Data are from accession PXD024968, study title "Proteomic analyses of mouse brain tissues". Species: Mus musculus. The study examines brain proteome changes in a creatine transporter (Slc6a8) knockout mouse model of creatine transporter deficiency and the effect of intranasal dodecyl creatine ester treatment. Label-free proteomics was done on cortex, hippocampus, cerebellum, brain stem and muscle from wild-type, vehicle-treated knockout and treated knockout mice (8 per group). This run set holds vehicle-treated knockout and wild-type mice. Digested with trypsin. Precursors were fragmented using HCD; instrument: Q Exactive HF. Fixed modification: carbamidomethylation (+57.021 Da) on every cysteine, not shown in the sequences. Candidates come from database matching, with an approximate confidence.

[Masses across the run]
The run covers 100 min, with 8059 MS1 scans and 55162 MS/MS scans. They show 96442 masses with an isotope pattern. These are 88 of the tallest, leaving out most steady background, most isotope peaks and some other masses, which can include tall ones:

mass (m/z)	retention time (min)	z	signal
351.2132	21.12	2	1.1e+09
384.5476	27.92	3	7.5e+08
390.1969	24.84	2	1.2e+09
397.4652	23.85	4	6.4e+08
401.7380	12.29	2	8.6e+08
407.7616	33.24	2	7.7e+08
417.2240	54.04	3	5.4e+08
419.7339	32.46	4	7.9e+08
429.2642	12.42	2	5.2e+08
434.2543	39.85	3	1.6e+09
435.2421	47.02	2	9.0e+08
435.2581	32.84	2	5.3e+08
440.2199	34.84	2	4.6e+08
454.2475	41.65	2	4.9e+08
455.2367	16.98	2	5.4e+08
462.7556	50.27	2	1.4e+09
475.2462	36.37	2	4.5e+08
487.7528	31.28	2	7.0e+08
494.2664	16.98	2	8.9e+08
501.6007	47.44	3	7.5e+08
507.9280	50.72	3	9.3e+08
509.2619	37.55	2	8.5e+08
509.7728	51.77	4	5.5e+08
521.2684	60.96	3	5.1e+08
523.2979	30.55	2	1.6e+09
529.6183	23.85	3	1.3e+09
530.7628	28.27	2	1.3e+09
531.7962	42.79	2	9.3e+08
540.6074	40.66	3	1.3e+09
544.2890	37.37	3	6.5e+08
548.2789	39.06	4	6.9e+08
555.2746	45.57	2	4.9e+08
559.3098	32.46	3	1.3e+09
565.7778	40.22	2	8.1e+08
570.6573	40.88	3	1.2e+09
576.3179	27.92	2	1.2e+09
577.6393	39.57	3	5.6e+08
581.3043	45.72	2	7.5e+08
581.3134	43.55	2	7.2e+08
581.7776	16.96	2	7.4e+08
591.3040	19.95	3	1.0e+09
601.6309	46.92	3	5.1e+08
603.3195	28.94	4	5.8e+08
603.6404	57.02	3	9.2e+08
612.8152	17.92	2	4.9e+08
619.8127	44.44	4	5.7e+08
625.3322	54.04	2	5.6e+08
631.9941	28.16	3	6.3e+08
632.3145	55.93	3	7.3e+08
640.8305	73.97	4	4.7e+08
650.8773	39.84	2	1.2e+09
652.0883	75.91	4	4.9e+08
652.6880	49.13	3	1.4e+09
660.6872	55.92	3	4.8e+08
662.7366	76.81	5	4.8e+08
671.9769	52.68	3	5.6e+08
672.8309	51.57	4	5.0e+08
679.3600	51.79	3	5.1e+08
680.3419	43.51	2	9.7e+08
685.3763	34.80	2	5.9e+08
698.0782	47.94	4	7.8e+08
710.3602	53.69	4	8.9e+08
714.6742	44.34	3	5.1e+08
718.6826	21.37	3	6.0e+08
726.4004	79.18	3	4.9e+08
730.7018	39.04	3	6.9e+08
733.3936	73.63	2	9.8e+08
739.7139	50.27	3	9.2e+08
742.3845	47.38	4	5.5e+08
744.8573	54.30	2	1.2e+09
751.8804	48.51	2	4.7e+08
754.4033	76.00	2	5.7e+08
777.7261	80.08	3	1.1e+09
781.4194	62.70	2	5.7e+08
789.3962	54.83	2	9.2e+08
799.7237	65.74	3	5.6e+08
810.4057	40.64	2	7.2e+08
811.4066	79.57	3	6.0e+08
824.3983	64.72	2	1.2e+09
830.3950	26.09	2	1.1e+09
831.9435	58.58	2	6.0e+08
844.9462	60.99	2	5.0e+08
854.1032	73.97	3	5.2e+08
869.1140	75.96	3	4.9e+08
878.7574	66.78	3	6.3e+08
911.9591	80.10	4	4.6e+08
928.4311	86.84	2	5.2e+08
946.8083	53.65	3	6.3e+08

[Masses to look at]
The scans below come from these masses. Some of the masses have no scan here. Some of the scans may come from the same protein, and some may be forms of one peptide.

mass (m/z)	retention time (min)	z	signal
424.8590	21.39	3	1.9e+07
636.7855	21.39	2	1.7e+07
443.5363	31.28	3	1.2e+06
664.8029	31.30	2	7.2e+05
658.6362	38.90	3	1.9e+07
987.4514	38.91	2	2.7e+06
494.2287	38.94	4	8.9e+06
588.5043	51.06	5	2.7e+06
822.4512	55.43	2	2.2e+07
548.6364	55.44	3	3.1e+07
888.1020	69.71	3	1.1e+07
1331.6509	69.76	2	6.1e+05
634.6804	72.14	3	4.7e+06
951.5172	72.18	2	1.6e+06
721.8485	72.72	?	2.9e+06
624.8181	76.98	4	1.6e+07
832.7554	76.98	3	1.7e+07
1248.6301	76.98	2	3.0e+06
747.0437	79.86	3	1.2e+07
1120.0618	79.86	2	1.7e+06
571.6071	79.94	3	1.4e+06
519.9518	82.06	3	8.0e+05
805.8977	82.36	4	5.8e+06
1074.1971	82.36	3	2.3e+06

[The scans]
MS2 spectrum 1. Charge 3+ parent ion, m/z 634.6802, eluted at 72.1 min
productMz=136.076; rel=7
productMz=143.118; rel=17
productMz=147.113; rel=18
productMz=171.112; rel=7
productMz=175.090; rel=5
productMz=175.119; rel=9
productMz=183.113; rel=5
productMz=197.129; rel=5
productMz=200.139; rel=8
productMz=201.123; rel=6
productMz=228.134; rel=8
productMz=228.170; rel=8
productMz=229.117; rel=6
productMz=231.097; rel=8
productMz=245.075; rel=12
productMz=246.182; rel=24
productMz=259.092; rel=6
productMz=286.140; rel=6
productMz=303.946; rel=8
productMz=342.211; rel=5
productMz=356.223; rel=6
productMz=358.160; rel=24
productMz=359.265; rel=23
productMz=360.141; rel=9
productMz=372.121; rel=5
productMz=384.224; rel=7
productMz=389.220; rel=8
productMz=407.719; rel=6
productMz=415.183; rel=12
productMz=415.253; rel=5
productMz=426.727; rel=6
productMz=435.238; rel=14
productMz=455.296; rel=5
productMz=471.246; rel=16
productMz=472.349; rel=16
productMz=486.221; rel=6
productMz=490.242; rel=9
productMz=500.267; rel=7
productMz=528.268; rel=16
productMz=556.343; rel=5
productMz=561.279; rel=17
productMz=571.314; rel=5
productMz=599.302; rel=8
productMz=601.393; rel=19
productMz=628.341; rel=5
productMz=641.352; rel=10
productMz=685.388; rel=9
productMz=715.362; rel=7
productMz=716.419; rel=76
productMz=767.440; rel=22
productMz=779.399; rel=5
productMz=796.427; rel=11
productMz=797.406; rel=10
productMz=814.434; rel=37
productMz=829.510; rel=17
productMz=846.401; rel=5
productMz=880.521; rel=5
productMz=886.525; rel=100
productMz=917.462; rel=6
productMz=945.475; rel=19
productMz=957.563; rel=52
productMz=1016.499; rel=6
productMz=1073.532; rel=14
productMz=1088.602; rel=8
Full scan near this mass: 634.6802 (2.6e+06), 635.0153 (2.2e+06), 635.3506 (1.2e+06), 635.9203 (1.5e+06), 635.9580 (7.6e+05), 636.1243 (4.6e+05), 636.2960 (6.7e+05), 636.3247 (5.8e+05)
Assignments: 886.525: y8, 716.419: y6, 957.563: y9, 814.434: b7, 358.160: internal-LDE, 246.182: y2, 359.265: y3, 601.393: y5, 945.475: b8, 147.113: y1, 829.510: y7, 143.118: internal-GL-28, 528.268: b10-18^2, 471.246: internal-LDEI, 472.349: y4, 1073.532: b10, 245.075: internal-DE, 415.183: internal-GLDE, 796.427: b7-18, 797.406: b7-17, 360.141: internal-TEE, 685.388: b6, 231.097: internal-TE, 228.170: b2, 200.139: internal-NL-28, 228.134: internal-NL, 1088.602: y10, 171.112: internal-GL, 715.362: y13-18^2, 1016.499: b9, 229.117: internal-LD, 286.140: internal-GLD, 407.719: b7^2, 259.092: internal-EE, 201.123: internal-LD-28, 455.296: b4, 556.343: b5, 415.253: y7^2, 342.211: b3
Ranked matches:
#1 VKNLTEEMAGLDEIIVK (99%)
Source protein: Myosin-7 (Myh7, Q91Z83)

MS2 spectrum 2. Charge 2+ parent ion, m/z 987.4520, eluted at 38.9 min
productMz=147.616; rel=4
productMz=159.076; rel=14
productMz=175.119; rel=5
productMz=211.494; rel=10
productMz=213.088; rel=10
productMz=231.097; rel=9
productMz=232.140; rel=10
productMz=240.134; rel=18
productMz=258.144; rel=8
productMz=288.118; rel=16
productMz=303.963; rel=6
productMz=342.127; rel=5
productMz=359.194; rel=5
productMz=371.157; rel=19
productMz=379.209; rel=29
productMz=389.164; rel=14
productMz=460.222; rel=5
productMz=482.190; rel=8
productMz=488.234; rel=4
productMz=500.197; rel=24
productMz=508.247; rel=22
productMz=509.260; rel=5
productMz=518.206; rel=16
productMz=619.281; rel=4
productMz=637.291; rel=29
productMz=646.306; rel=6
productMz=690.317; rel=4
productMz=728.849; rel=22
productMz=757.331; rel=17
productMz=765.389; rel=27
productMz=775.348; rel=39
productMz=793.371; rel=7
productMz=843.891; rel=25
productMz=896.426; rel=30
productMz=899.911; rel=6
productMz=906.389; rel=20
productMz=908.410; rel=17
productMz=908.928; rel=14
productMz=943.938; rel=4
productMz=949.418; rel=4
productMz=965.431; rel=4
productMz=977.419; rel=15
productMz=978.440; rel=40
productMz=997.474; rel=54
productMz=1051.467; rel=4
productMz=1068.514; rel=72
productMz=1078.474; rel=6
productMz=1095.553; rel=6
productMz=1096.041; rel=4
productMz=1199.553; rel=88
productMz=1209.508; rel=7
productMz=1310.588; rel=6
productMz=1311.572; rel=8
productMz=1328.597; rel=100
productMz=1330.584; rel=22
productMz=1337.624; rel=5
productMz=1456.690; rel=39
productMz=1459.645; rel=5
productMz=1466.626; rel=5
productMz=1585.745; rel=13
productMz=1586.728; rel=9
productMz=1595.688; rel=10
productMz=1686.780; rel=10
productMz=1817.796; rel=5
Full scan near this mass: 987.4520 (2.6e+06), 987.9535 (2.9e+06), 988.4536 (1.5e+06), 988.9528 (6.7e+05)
Assignments: 1328.597: y11, 1199.553: y10, 1068.514: y9, 997.474: y8, 978.440: p-18^2, 1456.690: y12, 775.348: b7, 896.426: y7, 379.209: y3, 637.291: y5, 765.389: y6, 843.891: y14^2, 500.197: b5-18, 508.247: y4, 728.849: y12^2, 906.389: b8, 371.157: b4-18, 240.134: internal-EK-18, 757.331: b7-18, 908.410: y15^2, 518.206: b5, 288.118: b3, 977.419: b9, 159.076: b2, 389.164: b4, 1585.745: y13, 1686.780: y14, 232.140: y2, 1595.688: b14, 213.088: internal-ET-18, 231.097: internal-ET, 1311.572: y11-17, 258.144: internal-EK, 793.371: y13^2, 1209.508: b11, 899.911: y15-17^2, 646.306: b6, 1310.588: y11-18, 1078.474: b10, 175.119: y1, 1337.624: b12, 359.194: internal-TEK, 460.222: internal-KEMA, 488.234: internal-ETEK, 619.281: y5-18, 943.938: y16^2
Ranked matches:
#1 SAETEKEMATMKEEFGR (99%)
Source protein: Myosin-7 (Myh7, Q91Z83)

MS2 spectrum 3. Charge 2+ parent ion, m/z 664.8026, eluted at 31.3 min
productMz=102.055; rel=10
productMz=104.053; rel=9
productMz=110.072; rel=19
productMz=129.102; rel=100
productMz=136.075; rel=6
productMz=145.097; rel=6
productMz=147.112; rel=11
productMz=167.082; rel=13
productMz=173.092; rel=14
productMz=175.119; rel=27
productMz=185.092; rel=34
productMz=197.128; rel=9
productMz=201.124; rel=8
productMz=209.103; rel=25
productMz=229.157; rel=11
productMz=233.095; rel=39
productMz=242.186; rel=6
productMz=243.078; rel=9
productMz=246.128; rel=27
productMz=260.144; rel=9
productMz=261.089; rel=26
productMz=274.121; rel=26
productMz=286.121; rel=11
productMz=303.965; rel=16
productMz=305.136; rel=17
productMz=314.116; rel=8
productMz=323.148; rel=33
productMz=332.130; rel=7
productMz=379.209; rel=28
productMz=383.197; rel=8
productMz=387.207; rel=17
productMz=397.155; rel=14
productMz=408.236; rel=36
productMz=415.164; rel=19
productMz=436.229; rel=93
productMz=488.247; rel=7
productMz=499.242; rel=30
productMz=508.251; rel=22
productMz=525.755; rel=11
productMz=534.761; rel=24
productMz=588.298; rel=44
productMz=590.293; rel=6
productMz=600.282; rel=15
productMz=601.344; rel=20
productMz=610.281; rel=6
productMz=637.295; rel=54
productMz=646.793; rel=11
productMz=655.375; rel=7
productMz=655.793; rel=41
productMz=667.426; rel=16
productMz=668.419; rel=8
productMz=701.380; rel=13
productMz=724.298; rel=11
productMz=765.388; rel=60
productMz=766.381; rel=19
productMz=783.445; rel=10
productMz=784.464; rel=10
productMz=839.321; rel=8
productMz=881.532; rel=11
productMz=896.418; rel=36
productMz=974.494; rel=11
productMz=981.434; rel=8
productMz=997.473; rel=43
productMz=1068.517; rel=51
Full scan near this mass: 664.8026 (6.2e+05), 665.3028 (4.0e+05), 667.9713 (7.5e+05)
Against scan 2, the neutral mass is about 645.30 Da lighter. The peaks in common include scan 2's y1, y3, y4, y5, y6, y7, y8 and y9. Moved by the same mass: scan 2's b8 to 261.089 (b2 here).
Assignments: 765.388: y6, 637.295: y5, 1068.517: y9, 997.473: y8, 655.793: p-18^2, 233.095: a2, 896.418: y7, 499.242: y8^2, 379.209: y3, 175.119: y1, 261.089: b2, 534.761: y9^2, 508.251: y4, 415.164: b4-18, 600.282: y10^2, 173.092: internal-AT, 525.755: y9-18^2, 102.055: a1, 104.053: immonium M, 243.078: b2-18, 260.144: internal-MK, 314.116: b3-18, 383.197: y6^2, 332.130: b3, 145.097: internal-AT-28
Ranked matches:
#1 EMATMKEEFGR (99%)
Source protein: Myosin-7 (Myh7, Q91Z83)

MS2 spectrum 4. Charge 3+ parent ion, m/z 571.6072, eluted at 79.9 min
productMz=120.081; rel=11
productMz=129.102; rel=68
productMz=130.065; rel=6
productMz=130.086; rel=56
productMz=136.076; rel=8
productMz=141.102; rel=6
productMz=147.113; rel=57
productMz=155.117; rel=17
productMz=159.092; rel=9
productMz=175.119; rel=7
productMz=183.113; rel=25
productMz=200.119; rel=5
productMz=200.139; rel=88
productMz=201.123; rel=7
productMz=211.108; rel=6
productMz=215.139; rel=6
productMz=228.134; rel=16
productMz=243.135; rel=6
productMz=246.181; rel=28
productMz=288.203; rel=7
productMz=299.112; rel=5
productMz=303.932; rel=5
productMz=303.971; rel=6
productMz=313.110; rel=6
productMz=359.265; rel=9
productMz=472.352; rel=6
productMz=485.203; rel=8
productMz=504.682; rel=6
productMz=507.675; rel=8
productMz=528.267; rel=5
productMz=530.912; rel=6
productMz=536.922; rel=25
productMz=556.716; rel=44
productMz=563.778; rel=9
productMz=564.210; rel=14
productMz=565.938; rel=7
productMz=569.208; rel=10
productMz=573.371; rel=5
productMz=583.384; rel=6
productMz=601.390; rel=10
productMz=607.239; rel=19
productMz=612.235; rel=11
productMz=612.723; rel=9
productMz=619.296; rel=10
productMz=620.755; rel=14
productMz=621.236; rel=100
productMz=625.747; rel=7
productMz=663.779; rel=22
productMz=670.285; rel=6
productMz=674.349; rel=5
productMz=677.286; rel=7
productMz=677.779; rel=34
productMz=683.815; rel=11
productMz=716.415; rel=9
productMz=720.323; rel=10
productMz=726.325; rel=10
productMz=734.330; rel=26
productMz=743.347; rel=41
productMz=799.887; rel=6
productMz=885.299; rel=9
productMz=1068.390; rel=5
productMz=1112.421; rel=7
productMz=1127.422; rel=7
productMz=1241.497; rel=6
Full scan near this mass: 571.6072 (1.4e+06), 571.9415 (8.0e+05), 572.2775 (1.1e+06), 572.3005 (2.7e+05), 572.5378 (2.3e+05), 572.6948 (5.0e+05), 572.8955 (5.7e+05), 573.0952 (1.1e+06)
Compared with scan 1, the neutral mass is about 189.22 Da lighter. Shared peaks include scan 1's y1, y2, y3, y4, y5 and y6.
Assignments: 200.139: a2, 129.102: y1-18, 147.113: y1, 130.086: y1-17, 743.347: y13^2, 246.181: y2, 734.330: y13-18^2, 228.134: b2, 683.815: y12-18^2, 601.390: y5, 359.265: y3, 716.415: y6, 1112.421: b10, 565.938: p-17^3, 583.384: y5-18, 799.887: y14^2, 472.352: y4, 211.108: b2-17
Ranked matches:
#1 NLTEEMAGLDEIIVK, carrying a calcium ion in place of two protons (+37.947 Da) at an undetermined site (90%)
Source protein: Myosin-7 (Myh7, Q91Z83)

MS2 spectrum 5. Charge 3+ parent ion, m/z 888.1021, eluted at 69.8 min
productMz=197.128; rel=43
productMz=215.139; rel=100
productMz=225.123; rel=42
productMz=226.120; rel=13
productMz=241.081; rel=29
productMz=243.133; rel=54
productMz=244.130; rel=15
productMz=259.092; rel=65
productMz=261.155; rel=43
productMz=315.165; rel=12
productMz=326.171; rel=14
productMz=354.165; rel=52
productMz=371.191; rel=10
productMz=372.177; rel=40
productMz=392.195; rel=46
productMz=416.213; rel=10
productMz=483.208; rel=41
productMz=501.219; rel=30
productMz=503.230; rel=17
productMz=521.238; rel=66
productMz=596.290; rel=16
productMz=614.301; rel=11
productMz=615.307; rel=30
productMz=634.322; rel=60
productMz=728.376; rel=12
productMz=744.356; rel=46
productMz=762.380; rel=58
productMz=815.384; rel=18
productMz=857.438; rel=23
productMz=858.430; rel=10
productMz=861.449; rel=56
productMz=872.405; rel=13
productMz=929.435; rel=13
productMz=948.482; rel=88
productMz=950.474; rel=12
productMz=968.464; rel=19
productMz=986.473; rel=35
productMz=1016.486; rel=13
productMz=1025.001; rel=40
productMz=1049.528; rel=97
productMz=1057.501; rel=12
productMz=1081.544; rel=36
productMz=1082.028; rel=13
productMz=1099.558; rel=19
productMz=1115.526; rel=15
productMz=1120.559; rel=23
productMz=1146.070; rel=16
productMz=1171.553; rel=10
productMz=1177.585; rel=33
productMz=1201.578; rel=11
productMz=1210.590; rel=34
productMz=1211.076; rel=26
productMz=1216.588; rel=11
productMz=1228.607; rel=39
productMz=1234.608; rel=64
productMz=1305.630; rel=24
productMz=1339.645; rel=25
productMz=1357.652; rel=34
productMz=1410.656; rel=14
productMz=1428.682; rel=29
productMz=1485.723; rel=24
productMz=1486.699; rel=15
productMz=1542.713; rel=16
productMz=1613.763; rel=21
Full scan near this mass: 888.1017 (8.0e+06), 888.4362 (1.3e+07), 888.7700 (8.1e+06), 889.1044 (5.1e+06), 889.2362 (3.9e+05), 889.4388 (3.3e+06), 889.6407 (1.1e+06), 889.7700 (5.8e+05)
Assignments: 215.139: a2, 1049.528: y9, 948.482: y8, 521.238: y4, 259.092: internal-EE, 1234.608: y12, 634.322: y5, 762.380: y6, 861.449: y7, 243.133: b2, 354.165: b3-18, 392.195: y3, 261.155: y2, 225.123: b2-18, 483.208: b4-18, 1025.001: y19^2, 372.177: b3, 1228.607: b10, 1081.544: y20^2, 986.473: b8, 1210.590: y22^2, 1357.652: b11, 1177.585: y11, 501.219: b4, 241.081: internal-EE-18, 1428.682: b12, 1339.645: b11-18, 1305.630: y13, 1485.723: b13, 1120.559: y10, 1613.763: b15, 1099.558: b9, 968.464: b8-18, 503.230: y4-18, 596.290: b5-18, 1542.713: b14, 1146.070: y21^2, 244.130: y2-17, 1410.656: b12-18, 1016.486: y19-17^2, 315.165: internal-SVQ, 1201.578: b22^2, 1216.588: y12-18, 614.301: b5, 416.213: internal-TSVQ, 371.191: internal-QIE
Ranked matches:
#1 ELEEISERLEEAGGATSVQIEMNK (99%)
Source protein: Myosin-7 (Myh7, Q91Z83) (or a close relative)

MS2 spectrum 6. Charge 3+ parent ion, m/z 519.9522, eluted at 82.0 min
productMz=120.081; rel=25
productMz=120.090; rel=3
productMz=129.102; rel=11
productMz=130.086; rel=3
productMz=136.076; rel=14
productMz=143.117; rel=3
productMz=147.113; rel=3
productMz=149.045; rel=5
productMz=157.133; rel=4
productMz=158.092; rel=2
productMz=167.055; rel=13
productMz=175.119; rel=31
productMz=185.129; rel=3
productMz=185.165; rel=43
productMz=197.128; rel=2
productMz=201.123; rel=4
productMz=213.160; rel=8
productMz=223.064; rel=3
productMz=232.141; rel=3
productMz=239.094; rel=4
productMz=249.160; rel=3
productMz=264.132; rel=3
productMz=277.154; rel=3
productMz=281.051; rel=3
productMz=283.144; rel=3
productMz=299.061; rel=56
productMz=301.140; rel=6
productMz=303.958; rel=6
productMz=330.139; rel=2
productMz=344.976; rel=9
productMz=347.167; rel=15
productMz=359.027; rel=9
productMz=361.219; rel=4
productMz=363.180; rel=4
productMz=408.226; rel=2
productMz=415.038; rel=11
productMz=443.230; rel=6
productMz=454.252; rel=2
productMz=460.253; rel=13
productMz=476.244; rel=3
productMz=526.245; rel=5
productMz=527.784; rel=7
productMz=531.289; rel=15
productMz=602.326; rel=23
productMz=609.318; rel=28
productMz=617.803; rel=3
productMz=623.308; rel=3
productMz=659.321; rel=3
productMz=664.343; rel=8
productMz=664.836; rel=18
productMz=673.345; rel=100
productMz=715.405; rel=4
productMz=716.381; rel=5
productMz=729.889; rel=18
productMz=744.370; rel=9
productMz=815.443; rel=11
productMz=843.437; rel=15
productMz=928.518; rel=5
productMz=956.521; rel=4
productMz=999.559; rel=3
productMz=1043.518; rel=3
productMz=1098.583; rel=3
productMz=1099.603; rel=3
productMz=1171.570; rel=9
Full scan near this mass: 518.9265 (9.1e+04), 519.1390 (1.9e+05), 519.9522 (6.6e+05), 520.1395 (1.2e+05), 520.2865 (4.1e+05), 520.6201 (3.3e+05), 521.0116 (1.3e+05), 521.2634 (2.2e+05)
Assignments: none
Ranked matches: no peptide assigned

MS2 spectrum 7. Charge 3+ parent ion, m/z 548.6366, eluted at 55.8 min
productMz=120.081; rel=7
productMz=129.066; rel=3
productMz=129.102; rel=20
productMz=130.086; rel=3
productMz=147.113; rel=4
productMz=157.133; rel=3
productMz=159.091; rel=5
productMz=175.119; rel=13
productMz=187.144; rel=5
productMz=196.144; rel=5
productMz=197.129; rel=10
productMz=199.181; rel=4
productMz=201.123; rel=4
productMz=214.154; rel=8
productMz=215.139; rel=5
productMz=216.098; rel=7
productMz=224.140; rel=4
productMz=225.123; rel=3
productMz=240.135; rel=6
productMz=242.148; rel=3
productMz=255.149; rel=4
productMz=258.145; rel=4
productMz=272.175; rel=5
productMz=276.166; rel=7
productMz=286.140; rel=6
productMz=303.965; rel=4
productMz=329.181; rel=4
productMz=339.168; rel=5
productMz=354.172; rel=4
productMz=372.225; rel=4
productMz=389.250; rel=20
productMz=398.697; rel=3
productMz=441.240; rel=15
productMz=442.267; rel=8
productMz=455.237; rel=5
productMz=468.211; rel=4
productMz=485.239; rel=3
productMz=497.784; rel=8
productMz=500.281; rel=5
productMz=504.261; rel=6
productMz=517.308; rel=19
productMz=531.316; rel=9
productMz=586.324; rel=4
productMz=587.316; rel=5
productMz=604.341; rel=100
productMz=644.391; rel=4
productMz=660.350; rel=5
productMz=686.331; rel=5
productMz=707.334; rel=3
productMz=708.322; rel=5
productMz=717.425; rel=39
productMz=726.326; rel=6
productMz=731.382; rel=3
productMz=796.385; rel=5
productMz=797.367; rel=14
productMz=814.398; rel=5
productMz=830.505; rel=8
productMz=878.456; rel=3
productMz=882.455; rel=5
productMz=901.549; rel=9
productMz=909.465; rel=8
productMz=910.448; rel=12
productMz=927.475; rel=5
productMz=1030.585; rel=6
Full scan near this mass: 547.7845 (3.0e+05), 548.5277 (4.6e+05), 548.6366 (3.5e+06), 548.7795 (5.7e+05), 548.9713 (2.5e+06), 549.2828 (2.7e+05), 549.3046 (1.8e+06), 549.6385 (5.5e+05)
Assignments: 604.341: y5, 717.425: y6, 389.250: y3, 517.308: y4, 797.367: b7-17, 175.119: y1, 910.448: b8-17, 197.129: internal-LT-18, 901.549: y8, 830.505: y7, 442.267: y8-18^2, 909.465: b8-18, 214.154: a2, 276.166: y2, 216.098: internal-SQ, 726.326: b6-17, 240.135: internal-EK-18, 1030.585: y9, 187.144: internal-LT-28, 455.237: b8-18^2, 587.316: y5-17, 500.281: y4-17, 814.398: b7, 339.168: b3-18, 796.385: b7-18, 927.475: b8, 215.139: internal-LT, 258.145: internal-EK, 468.211: b4-18, 224.140: b2-18, 372.225: y3-17, 329.181: a3, 586.324: y5-18, 201.123: internal-IS, 242.148: b2, 398.697: b7-18^2, 225.123: b2-17
Ranked matches:
#1 QLDEKEALISQLTR (99%)
Source protein: Myosin-7 (Myh7, Q91Z83)

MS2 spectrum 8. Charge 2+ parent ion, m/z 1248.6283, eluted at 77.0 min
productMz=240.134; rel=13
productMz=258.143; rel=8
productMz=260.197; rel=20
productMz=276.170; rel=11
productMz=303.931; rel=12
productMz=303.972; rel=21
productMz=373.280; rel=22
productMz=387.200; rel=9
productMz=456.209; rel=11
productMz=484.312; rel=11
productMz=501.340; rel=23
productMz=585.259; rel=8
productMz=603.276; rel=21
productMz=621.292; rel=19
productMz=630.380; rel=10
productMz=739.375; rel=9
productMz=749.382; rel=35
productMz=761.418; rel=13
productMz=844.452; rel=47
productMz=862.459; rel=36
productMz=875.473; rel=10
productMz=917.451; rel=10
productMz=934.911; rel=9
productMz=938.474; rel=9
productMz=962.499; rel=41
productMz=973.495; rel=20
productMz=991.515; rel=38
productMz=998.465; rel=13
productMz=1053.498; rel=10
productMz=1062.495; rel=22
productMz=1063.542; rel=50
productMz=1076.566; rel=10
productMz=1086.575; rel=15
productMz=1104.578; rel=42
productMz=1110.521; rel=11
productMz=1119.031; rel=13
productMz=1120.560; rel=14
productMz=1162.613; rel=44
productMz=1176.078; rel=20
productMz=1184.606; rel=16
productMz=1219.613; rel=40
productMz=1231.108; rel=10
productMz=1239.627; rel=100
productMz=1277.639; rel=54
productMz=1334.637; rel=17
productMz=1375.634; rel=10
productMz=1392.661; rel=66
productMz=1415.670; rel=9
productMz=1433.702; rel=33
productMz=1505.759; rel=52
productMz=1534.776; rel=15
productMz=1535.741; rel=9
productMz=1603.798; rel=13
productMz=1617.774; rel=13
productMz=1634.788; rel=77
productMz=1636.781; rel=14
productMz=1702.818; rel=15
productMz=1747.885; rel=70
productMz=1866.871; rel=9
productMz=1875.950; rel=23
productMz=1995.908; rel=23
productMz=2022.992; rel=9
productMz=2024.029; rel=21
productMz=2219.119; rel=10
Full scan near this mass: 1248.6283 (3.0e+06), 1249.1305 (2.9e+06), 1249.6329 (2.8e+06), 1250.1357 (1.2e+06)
Assignments: 1239.627: p-18^2, 1634.788: y14, 1747.885: y15, 1392.661: y12, 1277.639: y11, 1505.759: y13, 1063.542: y9, 844.452: b7-18, 1162.613: y10, 1104.578: b9, 962.499: y8, 1219.613: b10, 991.515: b8, 862.459: b7, 749.382: b6, 1433.702: b12, 1995.908: b17, 1875.950: y16, 501.340: y4, 373.280: y3, 1062.495: b18^2, 603.276: b5-18, 260.197: y2, 973.495: b8-18, 621.292: b5, 1334.637: b11, 1534.776: b13, 1086.575: b9-18, 240.134: b2-18, 998.465: b17^2, 1603.798: b14-18, 1119.031: b19^2, 761.418: y6, 1617.774: y14-17, 276.170: internal-FK, 456.209: b4-18, 1110.521: b19-17^2, 484.312: y4-17, 630.380: y5, 875.473: y7, 1076.566: y18^2, 1053.498: b18-18^2, 1375.634: y12-17, 1866.871: b16, 938.474: y16^2, 258.143: b2
Ranked matches:
#1 EKSEFKLELDDVTSNMEQIIK (99%)
Source protein: Myosin-7 (Myh7, Q91Z83) (or a close relative)

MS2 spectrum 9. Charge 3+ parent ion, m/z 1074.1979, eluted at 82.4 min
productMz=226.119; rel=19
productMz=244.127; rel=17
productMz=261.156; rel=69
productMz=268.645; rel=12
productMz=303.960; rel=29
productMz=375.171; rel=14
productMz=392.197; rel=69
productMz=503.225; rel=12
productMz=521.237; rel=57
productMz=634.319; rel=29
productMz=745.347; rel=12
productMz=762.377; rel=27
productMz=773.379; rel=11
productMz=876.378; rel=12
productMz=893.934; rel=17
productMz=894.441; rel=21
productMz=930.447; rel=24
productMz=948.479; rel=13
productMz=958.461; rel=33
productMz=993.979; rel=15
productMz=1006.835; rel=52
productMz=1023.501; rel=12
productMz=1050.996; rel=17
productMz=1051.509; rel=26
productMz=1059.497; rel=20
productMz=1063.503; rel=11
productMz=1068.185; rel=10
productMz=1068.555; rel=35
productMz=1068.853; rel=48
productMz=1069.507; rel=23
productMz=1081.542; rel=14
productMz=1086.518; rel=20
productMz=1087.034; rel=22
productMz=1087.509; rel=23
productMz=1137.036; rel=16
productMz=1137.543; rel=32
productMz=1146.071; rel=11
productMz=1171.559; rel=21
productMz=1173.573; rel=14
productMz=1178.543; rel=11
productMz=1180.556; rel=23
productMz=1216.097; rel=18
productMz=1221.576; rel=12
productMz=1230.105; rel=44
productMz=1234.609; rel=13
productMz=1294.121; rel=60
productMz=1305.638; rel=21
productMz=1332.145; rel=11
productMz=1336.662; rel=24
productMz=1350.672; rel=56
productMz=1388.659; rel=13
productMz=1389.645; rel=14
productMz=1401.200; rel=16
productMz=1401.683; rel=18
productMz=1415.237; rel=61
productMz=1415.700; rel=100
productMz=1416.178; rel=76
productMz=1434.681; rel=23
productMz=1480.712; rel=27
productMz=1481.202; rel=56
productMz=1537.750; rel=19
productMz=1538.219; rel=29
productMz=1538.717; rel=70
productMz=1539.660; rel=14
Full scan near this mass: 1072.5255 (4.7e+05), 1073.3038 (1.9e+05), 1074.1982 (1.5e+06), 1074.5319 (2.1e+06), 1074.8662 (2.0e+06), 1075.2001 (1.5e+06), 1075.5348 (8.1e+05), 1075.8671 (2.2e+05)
Against scan 5, this peptide measures about 558.29 Da heavier. Recurring here: that scan's y4, y5, y6, y8, y12, y13, y20^2 and y21^2. Shifted by that mass, divided by the ion's charge: scan 5's b3 to 930.447 (b8 here), b4 to 1059.497 (b9 here), b22^2 to 1480.712 (b27^2 here).
Assignments: 392.197: y3, 261.156: y2, 1294.121: b24^2, 521.237: y4, 1481.202: b27^2+i, 1350.672: b25^2, 1006.835: y27^3, 1230.105: b23^2, 958.461: b16^2, 1137.543: y21-17^2, 634.319: y5, 1480.712: b27^2, 762.377: y6, 930.447: b8, 1434.681: y14, 1180.556: b22^2, 894.441: b15^2+i, 1305.638: y13, 1171.559: b22-18^2, 1086.518: b20^2, 1059.497: b9, 1537.750: b28^2, 244.127: y2-17, 1050.996: b19^2, 893.934: b15^2, 1401.200: y25-17^2, 1137.036: b21^2, 993.979: b17^2, 375.171: y3-17, 1081.542: y20^2, 1234.609: y12, 1388.659: b12, 948.479: y8, 503.225: y4-18, 745.347: y6-17, 1221.576: b23-17^2, 773.379: y15-18^2, 1146.071: y21^2, 1068.185: p-18^3
Ranked matches:
#1 SDLSRELEEISERLEEAGGATSVQIEMNK (99%)
Source protein: Myosin-7 (Myh7, Q91Z83) (or a close relative)

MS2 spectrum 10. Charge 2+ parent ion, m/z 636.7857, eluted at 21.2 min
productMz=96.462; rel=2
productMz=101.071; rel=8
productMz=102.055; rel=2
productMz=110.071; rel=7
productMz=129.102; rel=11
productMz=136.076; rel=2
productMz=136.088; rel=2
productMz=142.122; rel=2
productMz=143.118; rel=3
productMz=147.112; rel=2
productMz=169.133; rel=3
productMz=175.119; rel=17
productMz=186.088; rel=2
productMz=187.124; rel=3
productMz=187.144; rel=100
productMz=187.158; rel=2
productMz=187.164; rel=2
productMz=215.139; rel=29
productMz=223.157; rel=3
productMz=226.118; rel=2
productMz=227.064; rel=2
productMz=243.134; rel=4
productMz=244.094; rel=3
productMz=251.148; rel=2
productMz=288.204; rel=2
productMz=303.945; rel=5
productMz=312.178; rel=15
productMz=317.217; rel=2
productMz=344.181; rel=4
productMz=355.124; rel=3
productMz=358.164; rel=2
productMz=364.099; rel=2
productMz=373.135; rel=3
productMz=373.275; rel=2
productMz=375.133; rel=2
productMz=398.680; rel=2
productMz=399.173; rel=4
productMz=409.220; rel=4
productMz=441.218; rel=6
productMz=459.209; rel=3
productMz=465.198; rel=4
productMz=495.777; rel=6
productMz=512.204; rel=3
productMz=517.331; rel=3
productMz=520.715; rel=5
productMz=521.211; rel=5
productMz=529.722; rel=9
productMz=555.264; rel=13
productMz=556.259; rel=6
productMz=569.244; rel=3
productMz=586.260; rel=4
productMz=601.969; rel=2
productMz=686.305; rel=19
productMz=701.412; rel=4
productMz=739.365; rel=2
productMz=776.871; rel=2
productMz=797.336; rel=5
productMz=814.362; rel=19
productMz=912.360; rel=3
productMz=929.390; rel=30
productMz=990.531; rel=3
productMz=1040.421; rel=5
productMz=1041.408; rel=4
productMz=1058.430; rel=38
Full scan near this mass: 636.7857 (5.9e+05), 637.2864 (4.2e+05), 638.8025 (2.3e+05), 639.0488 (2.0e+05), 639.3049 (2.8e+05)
Assignments: 187.144: a2, 1058.430: y8, 929.390: y7, 215.139: b2, 686.305: y5, 814.362: y6, 175.119: y1, 312.178: y2, 555.264: y4, 529.722: y8^2, 101.071: immonium Q, 110.071: immonium H, 441.218: y3, 521.211: y8-17^2, 797.336: y6-17, 520.715: y8-18^2, 1040.421: y8-18, 399.173: y6-17^2, 344.181: b3, 243.134: internal-LE, 586.260: y9^2, 465.198: y7^2, 1041.408: y8-17, 373.135: internal-EDQ, 459.209: b4, 244.094: internal-DQ, 355.124: internal-EDQ-18, 912.360: y7-17, 102.055: immonium E, 398.680: y6-18^2, 375.133: internal-DQM
Ranked matches:
#1 TLEDQMNEHR (99%)
Source protein: Myosin-7 (Myh7, Q91Z83)

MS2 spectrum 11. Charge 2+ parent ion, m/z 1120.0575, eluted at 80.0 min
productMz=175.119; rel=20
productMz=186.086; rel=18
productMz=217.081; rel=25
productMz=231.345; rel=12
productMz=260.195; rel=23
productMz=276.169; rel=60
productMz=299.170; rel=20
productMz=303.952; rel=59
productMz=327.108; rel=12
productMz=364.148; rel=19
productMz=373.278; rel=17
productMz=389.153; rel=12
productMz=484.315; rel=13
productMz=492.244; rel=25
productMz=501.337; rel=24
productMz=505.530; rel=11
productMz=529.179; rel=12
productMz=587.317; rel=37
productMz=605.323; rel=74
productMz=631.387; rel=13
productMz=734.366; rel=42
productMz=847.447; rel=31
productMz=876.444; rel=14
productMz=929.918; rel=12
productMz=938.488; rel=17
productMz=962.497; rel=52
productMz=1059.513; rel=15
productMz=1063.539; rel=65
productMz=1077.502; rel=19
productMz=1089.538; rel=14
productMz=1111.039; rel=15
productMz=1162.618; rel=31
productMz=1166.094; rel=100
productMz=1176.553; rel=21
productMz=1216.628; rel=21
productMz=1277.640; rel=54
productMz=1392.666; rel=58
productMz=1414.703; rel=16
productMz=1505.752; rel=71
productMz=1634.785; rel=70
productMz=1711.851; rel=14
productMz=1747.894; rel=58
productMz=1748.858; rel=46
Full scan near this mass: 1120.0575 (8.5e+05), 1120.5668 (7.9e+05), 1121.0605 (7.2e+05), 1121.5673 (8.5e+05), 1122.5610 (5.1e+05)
Against scan 8, this peptide measures about 257.14 Da lighter. Recurring here: scan 8's y4, y9, y10, y12, y13, y14, y15 and y16^2. Shifted by that mass: that scan's b5 to 364.148 (b3 here), b6 to 492.244 (b4 here), b7 to 605.323 (b5 here), b8 to 734.366 (b6 here), b9 to 847.447 (b7 here).
Assignments: 605.323: b5, 1505.752: y13, 1634.785: y14, 1063.539: y9, 276.169: internal-FK, 1392.666: y12, 1747.894: y15, 1277.640: b11, 962.497: b8, 734.366: b6, 587.317: b5-18, 1162.618: y10, 847.447: b7, 492.244: b4, 217.081: b2, 501.337: y4, 260.195: y2, 1176.553: b10, 364.148: b3, 1077.502: b9, 373.278: y3, 938.488: y16^2, 1111.039: p-18^2, 1059.513: b9-18, 484.315: y4-17
Ranked matches:
#1 SEFKLELDDVTSNMEQIIK (99%)
Source protein: Myosin-7 (Myh7, Q91Z83) (or a close relative)

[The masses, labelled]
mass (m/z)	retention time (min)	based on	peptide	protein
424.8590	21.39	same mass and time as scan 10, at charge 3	TLEDQMNEHR	Myh7
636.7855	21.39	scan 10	TLEDQMNEHR	Myh7
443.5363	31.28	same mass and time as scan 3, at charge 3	EMATMKEEFGR	Myh7
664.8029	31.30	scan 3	EMATMKEEFGR	Myh7
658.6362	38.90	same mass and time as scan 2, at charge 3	SAETEKEMATMKEEFGR	Myh7
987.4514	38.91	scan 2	SAETEKEMATMKEEFGR	Myh7
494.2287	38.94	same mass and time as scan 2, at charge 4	SAETEKEMATMKEEFGR	Myh7
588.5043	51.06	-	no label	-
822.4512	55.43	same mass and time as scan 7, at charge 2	QLDEKEALISQLTR	Myh7
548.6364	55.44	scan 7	QLDEKEALISQLTR	Myh7
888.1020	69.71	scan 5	ELEEISERLEEAGGATSVQIEMNK	Myh7 (or a close relative)
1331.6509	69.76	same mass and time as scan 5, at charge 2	ELEEISERLEEAGGATSVQIEMNK	Myh7 (or a close relative)
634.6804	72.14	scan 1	VKNLTEEMAGLDEIIVK	Myh7
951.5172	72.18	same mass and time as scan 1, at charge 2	VKNLTEEMAGLDEIIVK	Myh7
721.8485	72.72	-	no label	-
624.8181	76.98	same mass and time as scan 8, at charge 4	EKSEFKLELDDVTSNMEQIIK	Myh7 (or a close relative)
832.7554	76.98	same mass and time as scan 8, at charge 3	EKSEFKLELDDVTSNMEQIIK	Myh7 (or a close relative)
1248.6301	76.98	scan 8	EKSEFKLELDDVTSNMEQIIK	Myh7 (or a close relative)
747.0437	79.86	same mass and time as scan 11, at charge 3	SEFKLELDDVTSNMEQIIK	Myh7 (or a close relative)
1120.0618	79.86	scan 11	SEFKLELDDVTSNMEQIIK	Myh7 (or a close relative)
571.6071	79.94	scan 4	NLTEEMAGLDEIIVK and a calcium ion in place of two protons (+37.947 Da), position not fixed by the fragments	Myh7
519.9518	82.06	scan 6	no label	-
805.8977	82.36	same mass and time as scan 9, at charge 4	SDLSRELEEISERLEEAGGATSVQIEMNK	Myh7 (or a close relative)
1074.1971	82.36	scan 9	SDLSRELEEISERLEEAGGATSVQIEMNK	Myh7 (or a close relative)

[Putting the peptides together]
- Scans 1, 2, 3, 4, 5, 7, 8, 9, 10 and 11: 10 peptides of Myosin-7 (Myh7, Q91Z83). These scans cover residues 842-858, 975-991, 1137-1165, 1220-1240, 1251-1260 and 1290-1303 of its 1935 residues. 4 of the peptides could also come from a close relative.